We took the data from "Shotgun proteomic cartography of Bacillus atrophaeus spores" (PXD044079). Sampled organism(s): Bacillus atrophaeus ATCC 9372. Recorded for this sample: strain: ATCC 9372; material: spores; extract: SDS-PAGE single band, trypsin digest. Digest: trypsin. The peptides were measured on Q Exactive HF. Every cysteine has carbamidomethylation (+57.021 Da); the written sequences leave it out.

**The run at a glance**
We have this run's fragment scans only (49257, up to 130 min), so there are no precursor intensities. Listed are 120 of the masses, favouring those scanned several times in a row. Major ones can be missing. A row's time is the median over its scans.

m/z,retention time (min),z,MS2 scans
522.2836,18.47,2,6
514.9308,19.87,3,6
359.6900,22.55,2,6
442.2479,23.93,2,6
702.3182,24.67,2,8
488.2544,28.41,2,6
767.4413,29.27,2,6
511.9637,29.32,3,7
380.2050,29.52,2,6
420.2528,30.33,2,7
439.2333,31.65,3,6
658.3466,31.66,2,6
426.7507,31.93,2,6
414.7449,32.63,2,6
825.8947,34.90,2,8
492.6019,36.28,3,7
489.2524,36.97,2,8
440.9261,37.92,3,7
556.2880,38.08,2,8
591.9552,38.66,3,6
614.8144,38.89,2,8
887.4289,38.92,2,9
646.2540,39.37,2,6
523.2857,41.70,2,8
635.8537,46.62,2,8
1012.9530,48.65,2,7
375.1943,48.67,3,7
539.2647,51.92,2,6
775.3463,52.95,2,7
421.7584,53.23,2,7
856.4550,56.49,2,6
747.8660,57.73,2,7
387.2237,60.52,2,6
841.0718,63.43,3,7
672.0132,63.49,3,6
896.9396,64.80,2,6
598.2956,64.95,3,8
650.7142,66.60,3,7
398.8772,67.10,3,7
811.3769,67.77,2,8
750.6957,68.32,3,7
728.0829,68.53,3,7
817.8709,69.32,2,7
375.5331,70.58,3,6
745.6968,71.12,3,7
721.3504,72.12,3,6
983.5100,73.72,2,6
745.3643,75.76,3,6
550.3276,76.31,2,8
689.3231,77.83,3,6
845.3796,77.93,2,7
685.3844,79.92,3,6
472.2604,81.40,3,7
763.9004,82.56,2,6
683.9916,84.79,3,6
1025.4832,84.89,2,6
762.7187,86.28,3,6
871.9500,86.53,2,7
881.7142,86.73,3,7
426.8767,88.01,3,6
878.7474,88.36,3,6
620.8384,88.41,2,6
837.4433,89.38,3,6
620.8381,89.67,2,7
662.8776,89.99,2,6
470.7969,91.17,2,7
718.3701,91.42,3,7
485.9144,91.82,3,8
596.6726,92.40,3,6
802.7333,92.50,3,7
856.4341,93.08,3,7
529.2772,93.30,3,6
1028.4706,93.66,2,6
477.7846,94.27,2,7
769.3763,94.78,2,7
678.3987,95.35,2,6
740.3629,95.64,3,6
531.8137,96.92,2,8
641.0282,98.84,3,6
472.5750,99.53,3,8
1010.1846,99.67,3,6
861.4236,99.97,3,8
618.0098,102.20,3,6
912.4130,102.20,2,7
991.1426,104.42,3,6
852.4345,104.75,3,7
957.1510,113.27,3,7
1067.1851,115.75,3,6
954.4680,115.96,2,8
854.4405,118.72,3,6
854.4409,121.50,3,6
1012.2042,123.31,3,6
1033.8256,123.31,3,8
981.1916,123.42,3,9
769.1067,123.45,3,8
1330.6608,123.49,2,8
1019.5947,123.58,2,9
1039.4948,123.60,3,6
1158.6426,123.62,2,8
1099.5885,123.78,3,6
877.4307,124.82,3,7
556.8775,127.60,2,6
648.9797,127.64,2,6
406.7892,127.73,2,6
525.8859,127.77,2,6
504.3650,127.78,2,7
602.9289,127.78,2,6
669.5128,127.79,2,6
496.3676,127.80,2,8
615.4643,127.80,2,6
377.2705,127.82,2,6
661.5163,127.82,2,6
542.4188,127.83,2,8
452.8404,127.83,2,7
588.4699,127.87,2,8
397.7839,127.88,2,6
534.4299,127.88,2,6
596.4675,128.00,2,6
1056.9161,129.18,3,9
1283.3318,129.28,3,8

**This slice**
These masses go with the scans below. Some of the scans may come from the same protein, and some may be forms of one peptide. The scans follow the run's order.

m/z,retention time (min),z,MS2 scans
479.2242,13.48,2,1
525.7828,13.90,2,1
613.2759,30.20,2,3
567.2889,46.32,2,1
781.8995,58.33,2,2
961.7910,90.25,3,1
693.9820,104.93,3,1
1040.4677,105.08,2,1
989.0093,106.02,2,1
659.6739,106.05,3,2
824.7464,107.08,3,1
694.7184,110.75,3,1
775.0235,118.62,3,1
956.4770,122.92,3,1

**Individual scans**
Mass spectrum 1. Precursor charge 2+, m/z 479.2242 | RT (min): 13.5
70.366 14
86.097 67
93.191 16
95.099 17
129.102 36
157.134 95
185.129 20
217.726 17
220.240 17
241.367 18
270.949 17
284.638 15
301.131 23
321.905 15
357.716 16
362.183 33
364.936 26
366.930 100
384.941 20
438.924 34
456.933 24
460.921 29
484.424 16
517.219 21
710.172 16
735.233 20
Peak labels: no assignments
Sequence: unknown

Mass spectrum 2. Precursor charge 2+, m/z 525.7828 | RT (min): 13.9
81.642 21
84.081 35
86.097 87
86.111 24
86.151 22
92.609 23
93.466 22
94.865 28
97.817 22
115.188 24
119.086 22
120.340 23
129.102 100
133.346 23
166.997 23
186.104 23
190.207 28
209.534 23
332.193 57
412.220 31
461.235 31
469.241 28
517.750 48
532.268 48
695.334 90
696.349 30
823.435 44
Peak labels:
84.081,imm(K-NH3)
86.097,imm(L/I)
129.102,y1-H2O
332.193,y4
412.220,y8++
461.235,y5
469.241,y9++
532.268,y6
695.334,y7
823.435,y8
Sequence: LNKYAEAGGK, 0.99

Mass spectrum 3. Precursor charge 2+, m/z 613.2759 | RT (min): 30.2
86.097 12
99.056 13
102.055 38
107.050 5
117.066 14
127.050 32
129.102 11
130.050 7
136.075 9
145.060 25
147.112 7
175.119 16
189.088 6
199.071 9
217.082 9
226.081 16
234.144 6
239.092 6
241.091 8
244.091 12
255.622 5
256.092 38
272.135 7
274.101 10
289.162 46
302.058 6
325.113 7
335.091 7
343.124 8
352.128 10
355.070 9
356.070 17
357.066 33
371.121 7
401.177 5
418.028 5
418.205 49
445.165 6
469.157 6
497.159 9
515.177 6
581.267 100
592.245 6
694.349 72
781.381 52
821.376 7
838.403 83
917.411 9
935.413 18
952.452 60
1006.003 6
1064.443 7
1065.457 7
Peak labels:
86.097,imm(L/I)
102.055,imm(E)
117.066,a2
127.050,b2-H2O
136.075,imm(Y)
145.060,b2
175.119,y1
189.088,internal-SE-CO
199.071,internal-SE-H2O
217.082,internal-SE
226.081,internal-EN-H2O
244.091,internal-EN
256.092,b3-H2O
272.135,y2-NH3
274.101,b3
289.162,y2
371.121,b4-NH3
401.177,y3-NH3
418.205,y3
445.165,b5
515.177,b6-NH3
581.267,y4
694.349,y5
781.381,y6
821.376,y7-NH3
838.403,y7
935.413,y8-NH3
952.452,y8
Sequence: GSENGSLYENR, 0.99

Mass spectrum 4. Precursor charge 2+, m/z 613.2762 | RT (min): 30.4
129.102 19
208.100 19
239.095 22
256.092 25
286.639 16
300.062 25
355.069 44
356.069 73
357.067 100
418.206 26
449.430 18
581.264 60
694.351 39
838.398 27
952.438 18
Same precursor as scan 3 and at about the same time. The peaks in common include scan 3's y3, y4, y5, y7 and y8.
Peak labels:
256.092,b3-H2O
418.206,y3
581.264,y4
694.351,y5
838.398,y7
952.438,y8
Sequence: GSENGSLYENR, 0.99

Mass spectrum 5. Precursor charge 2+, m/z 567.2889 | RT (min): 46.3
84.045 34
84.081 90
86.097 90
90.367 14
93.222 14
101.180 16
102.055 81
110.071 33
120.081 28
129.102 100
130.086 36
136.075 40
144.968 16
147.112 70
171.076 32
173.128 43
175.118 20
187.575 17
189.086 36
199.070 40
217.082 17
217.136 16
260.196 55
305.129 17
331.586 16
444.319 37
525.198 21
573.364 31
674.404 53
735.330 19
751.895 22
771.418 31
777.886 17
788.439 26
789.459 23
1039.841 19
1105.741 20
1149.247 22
Peak labels:
84.045,imm(E-H2O)
84.081,imm(K-NH3)
86.097,imm(L/I)
102.055,a1
129.102,y1-H2O
130.086,y1-NH3
147.112,y1
189.086,a2
199.070,b2-H2O
217.082,b2
260.196,y2
444.319,y4
573.364,y5
674.404,y6
771.418,y7-NH3
788.439,y7
Sequence: ESENTEAILK, 0.99

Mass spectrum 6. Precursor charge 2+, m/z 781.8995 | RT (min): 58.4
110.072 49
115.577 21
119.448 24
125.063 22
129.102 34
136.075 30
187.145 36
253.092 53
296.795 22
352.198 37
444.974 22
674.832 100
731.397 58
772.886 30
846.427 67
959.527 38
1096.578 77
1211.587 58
Peak labels:
110.072,imm(H)
187.145,a2
253.092,internal-HD
352.198,b3
674.832,y12++
731.397,y7
772.886,precursor-H2O++
846.427,y8
959.527,y9
1096.578,y10
1211.587,y11
Sequence: TIHDHIDLSEVAGR, 0.90

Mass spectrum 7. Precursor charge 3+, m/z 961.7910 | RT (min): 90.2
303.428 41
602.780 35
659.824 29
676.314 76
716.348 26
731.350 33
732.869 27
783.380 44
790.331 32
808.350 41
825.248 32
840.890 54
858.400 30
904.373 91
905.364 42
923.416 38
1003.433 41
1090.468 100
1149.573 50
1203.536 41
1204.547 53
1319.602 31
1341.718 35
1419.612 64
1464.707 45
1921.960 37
Peak labels:
602.780,b10++
676.314,b11++
732.869,b12++
783.380,b13++
790.331,y6
840.890,b14++
904.373,y7
1003.433,y8
1090.468,y9
1203.536,y10
1204.547,b10
1419.612,y12
1464.707,b12
Sequence: TKDSMRQDELFITDLSVNQDNEER, 0.90

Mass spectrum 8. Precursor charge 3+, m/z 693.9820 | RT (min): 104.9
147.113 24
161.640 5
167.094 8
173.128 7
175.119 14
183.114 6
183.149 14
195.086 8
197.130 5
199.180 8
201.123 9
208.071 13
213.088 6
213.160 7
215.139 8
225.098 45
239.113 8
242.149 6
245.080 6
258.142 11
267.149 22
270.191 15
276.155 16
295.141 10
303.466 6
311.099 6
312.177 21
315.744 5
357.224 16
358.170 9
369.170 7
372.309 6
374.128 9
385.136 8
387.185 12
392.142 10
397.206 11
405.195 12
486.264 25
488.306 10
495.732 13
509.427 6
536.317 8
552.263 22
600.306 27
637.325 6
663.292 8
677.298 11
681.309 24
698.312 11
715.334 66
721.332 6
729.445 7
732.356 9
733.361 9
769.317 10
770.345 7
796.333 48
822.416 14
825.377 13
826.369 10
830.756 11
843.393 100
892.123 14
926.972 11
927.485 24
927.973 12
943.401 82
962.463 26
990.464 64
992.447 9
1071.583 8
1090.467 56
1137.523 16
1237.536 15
Peak labels:
147.113,y1
173.128,internal-LS-CO
183.114,internal-LS-H2O
201.123,internal-LS
258.142,y2-H2O
267.149,internal-FF-CO
270.191,b2
276.155,y2
295.141,internal-FF
357.224,b3
358.170,b6++
387.185,y3-H2O
392.142,internal-FDE
405.195,y3
486.264,b4
495.732,b8++
552.263,y4
600.306,b5
663.292,y5-H2O
681.309,y5
698.312,b6-NH3
715.334,b6
796.333,y6
825.377,b7-H2O
826.369,b7-NH3
843.393,b7
943.401,y7
962.463,a8
990.464,b8
1090.467,y8
1137.523,b9
1237.536,y9
Sequence: RLSENDQFFFDEFEEK, 0.99

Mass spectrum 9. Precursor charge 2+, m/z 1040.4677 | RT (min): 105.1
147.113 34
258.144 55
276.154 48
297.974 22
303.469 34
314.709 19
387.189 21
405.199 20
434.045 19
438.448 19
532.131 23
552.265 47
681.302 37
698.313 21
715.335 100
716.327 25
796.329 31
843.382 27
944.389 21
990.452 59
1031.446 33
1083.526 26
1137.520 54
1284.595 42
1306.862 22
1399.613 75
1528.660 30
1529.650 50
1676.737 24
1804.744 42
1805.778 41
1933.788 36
Same neutral mass as scan 8, at another charge and at about the same time. The peaks in common include scan 8's b8, b9, y1, y2, y3, y4, y5 and y6.
Peak labels:
147.113,y1
258.144,y2-H2O
276.154,y2
387.189,y3-H2O
405.199,y3
552.265,y4
681.302,y5
698.313,b6-NH3
715.335,b6
796.329,y6
843.382,b7
990.452,b8
1031.446,precursor-H2O++
1137.520,b9
1284.595,b10
1399.613,b11
1528.660,b12
1529.650,b12 13C
1804.744,b14
1933.788,b15
Sequence: RLSENDQFFFDEFEEK, 0.99

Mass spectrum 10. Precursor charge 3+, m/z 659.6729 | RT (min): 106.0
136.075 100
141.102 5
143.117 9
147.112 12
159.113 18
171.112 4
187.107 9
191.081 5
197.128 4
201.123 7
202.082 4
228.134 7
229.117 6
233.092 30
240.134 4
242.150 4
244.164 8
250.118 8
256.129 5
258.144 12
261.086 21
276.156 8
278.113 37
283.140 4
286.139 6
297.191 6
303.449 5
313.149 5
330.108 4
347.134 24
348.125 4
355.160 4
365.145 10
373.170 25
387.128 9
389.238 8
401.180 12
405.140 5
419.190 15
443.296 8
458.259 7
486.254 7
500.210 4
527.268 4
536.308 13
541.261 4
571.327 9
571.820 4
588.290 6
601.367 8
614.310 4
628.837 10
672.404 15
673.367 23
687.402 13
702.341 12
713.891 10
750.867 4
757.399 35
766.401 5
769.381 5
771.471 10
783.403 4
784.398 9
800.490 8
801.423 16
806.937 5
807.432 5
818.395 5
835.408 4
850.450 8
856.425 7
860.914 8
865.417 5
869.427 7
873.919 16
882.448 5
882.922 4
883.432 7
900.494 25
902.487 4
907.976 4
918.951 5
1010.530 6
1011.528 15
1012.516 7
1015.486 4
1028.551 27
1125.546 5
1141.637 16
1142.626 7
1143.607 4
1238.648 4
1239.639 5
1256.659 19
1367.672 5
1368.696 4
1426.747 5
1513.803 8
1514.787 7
Peak labels:
136.075,imm(Y)
143.117,internal-GL-CO
147.112,y1
159.113,internal-SV-CO
171.112,internal-GL
187.107,internal-SV
201.123,internal-LD-CO
202.082,internal-NS
228.134,internal-QV
229.117,internal-LD
242.150,internal-IQ
250.118,a2
258.144,y2-H2O
261.086,b2-NH3
276.156,y2
278.113,b2
286.139,internal-GLD
347.134,b3-H2O
365.145,b3
373.170,internal-SGLD
389.238,y3
536.308,y4
571.327,y9++
628.837,y10++
673.367,y5
713.891,y12++
757.399,y13++
783.403,y6-H2O
784.398,y6-NH3
801.423,y6
806.937,y14++
807.432,y14++ 13C
850.450,y15++
900.494,y7
1010.530,y8-H2O
1011.528,y8-NH3
1028.551,y8
1141.637,y9
1238.648,y10-H2O
1239.639,y10-NH3
1256.659,y10
1426.747,y12
1513.803,y13
Sequence: YNSVSGLDIQVQHFLEK, 0.99

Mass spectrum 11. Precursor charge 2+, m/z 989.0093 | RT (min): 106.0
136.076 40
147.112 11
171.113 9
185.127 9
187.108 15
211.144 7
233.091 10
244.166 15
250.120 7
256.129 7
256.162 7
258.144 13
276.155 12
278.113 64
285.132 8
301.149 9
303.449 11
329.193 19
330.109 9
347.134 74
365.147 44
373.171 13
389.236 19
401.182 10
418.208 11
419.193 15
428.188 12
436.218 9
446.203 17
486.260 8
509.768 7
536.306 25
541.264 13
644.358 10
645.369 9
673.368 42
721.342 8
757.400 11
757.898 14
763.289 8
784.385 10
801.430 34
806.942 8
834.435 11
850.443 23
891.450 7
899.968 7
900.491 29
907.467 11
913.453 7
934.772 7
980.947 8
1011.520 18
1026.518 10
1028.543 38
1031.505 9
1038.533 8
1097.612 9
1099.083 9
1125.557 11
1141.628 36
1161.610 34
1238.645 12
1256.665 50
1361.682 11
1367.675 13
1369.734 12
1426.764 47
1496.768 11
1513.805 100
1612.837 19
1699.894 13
Same neutral mass as scan 10, at another charge and at about the same time. The peaks in common include scan 10's y8, y9, y10, y12, y13, y13++, y14++ and y15++.
Peak labels:
136.076,imm(Y)
147.112,y1
171.113,internal-GL
187.108,internal-SV
250.120,a2
258.144,y2-H2O
276.155,y2
278.113,b2
285.132,internal-HF
301.149,internal-NSV
347.134,b3-H2O
365.147,b3
373.171,internal-SGLD
389.236,y3
446.203,b4-H2O
536.306,y4
673.368,y5
721.342,b7
757.400,y13++
757.898,y13++ 13C
784.385,y6-NH3
801.430,y6
806.942,y14++
850.443,y15++
900.491,y7
907.467,y16++
1011.520,y8-NH3
1028.543,y8
1141.628,y9
1238.645,y10-H2O
1256.665,y10
1369.734,y11
1426.764,y12
1496.768,y13-NH3
1513.805,y13
1699.894,y15
Sequence: YNSVSGLDIQVQHFLEK, 0.99

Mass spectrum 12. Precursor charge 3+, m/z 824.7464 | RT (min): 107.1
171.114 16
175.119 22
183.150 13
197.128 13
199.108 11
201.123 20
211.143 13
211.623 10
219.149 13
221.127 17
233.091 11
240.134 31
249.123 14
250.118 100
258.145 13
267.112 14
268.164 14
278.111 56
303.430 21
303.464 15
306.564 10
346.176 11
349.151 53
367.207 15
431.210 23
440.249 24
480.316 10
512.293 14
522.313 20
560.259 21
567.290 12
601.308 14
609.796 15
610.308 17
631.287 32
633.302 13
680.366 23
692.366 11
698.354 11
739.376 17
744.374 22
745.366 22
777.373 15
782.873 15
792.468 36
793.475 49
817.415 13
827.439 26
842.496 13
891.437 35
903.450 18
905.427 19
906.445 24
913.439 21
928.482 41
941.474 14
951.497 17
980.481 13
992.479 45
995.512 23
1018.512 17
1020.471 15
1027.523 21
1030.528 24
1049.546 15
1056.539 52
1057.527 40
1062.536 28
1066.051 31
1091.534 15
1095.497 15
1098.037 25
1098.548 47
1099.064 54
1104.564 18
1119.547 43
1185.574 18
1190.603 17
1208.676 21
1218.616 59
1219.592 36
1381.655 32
Peak labels:
250.118,a2
278.111,b2
349.151,b3
367.207,y3-CH4SO
431.210,y3
560.259,y4
567.290,y5-CH4SO
601.308,b11-NH3++
631.287,y5
744.374,y6
782.873,b14-NH3++
827.439,y7-CH4SO
891.437,y7
928.482,y8-CH4SO
992.479,y8
1018.512,y17-NH3++
1062.536,y18++
1091.534,y9
1119.547,b10
1218.616,b11
1381.655,b12
Sequence: NYAASLVRDEVYVTFLAEHM[Oxidation]K, 0.99

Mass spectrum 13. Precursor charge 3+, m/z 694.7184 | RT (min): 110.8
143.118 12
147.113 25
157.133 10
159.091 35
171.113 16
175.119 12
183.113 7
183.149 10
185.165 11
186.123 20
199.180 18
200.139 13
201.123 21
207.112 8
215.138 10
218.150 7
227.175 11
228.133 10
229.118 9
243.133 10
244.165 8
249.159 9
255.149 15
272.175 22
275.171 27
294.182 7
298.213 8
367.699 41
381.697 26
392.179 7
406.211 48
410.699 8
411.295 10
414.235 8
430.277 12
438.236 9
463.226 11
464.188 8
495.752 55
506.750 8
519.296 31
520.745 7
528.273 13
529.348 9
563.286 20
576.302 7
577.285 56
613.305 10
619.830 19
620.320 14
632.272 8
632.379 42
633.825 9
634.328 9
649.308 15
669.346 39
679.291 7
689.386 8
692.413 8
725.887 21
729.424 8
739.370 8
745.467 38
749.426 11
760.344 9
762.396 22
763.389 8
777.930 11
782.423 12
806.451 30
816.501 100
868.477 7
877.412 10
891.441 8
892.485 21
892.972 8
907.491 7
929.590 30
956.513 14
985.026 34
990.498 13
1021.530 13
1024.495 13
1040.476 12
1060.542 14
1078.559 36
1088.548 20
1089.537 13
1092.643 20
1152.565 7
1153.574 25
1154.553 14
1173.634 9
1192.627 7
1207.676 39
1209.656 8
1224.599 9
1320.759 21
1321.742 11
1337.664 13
Peak labels:
143.118,a2
147.113,y1
171.113,b2
186.123,internal-GK
199.180,internal-IL-CO
200.139,y2-H2O
201.123,y2-NH3
218.150,y2
227.175,internal-IL
229.118,internal-LD
275.171,y3
298.213,internal-IAI
381.697,b7++
392.179,internal-LDY
406.211,y4
411.295,internal-IAIL
414.235,b4
438.236,b8++
464.188,internal-DNPH
495.752,b9++
519.296,y5
528.273,b5
577.285,b10++
632.379,y6
633.825,b11++
634.328,b11++ 13C
669.346,b12++
725.887,b13++
729.424,y13++
745.467,y7
762.396,b7
777.930,y14++
782.423,b14++
816.501,y8
892.485,y16++
929.590,y9
956.513,y17++
985.026,y18++
990.498,b9
1092.643,y10
1153.574,b10
1207.676,y11
1320.759,y12
1337.664,b12
Sequence: LGKDNPHLDYIAILIMGAK, 0.99

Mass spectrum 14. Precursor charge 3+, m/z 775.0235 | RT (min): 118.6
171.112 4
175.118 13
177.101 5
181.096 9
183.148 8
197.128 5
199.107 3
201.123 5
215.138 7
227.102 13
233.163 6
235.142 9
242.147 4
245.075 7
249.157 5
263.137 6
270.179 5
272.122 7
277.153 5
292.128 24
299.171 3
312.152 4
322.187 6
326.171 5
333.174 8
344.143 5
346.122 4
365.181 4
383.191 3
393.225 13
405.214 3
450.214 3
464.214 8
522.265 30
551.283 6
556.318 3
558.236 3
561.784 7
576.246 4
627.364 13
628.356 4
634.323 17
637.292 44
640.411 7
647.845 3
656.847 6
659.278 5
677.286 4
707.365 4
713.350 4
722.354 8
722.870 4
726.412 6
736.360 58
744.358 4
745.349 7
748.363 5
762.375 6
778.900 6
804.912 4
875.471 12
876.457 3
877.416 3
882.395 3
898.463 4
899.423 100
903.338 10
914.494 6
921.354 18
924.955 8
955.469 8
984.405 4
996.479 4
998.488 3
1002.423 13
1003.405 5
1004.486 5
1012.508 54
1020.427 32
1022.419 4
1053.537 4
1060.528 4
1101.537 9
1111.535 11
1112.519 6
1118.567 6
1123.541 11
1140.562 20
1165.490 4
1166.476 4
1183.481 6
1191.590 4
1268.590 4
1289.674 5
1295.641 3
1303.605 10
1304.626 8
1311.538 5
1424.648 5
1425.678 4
Peak labels:
175.118,y1
197.128,internal-LT-H2O
201.123,internal-SL
215.138,internal-LT
235.142,internal-VY-CO
242.147,internal-QL
245.075,internal-DE
249.157,internal-LY-CO
263.137,internal-VY
277.153,internal-LY
292.128,internal-YQ
322.187,y2
344.143,internal-DEV
346.122,internal-TDE
393.225,y3
405.214,internal-YQL
450.214,y7++
522.265,y4
558.236,b6-H2O
561.784,y9-H2O++
576.246,b6
637.292,y5
659.278,b7-H2O
677.286,b7
736.360,y6
882.395,y7-NH3
899.423,y7
903.338,b9-H2O
921.354,b9
1002.423,b10-H2O
1012.508,y8
1020.427,b10
1123.541,y9-NH3
1140.562,y9
1165.490,b11-H2O
1183.481,b11
1311.538,b12
1424.648,b13
Sequence: ASGCSLTDEVYQLYVDEAFR, 0.99

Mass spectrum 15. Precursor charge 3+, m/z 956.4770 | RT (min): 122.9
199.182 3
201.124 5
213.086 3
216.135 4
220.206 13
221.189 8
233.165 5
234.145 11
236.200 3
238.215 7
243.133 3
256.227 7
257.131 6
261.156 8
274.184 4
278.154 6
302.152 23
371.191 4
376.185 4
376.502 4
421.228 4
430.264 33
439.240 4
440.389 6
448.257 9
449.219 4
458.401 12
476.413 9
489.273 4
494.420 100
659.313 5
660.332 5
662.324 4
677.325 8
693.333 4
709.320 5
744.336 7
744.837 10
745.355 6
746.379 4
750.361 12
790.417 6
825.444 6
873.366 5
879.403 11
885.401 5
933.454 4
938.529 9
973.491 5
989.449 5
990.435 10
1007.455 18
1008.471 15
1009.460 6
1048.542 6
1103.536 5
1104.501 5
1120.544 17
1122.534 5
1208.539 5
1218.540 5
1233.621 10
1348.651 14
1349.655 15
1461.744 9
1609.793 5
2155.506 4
Peak labels:
261.156,y2
371.191,b4
659.313,y11++
745.355,y13++
825.444,b8
885.401,y7
938.529,b9
1218.540,y10
1461.744,b14-H2O
Sequence: VAEAVQQVLPDVETAVDFAFDSFQNK, 0.90

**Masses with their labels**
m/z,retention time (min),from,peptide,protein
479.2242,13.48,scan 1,no label,-
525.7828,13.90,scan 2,LNKYAEAGGK,Ribonuclease (A0ABM5LWV3)
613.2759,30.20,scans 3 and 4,GSENGSLYENR,Ribonuclease (A0ABM5LWV3)
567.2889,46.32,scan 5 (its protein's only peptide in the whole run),ESENTEAILK,Membrane protease (A0ABM5LTK1) (rests on one peptide)
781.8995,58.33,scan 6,TIHDHIDLSEVAGR,Ribonuclease (A0ABM5LWV3)
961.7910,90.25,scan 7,TKDSMRQDELFITDLSVNQDNEER,Ribonuclease (A0ABM5LWV3)
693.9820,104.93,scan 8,RLSENDQFFFDEFEEK,Ribonuclease (A0ABM5LWV3)
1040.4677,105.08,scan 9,RLSENDQFFFDEFEEK,Ribonuclease (A0ABM5LWV3)
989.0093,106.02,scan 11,YNSVSGLDIQVQHFLEK,Ribonuclease (A0ABM5LWV3)
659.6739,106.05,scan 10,YNSVSGLDIQVQHFLEK,Ribonuclease (A0ABM5LWV3)
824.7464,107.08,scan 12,NYAASLVRDEVYVTFLAEHM[Oxidation]K,Ribonuclease (A0ABM5LWV3)
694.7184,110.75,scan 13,LGKDNPHLDYIAILIMGAK,Ribonuclease (A0ABM5LWV3)
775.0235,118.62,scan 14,ASGCSLTDEVYQLYVDEAFR,Ribonuclease (A0ABM5LWV3)
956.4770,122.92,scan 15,VAEAVQQVLPDVETAVDFAFDSFQNK,murQ

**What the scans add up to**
- Scans 2, 3, 4, 6, 7, 8, 9, 10, 11, 12, 13 and 14: 9 peptides of Ribonuclease (BATR1942_07150, A0ABM5LWV3). These scans cover residues 31-81, 179-194, 240-258, 264-277, 286-305, 322-332 and 372-392 of its 399 residues.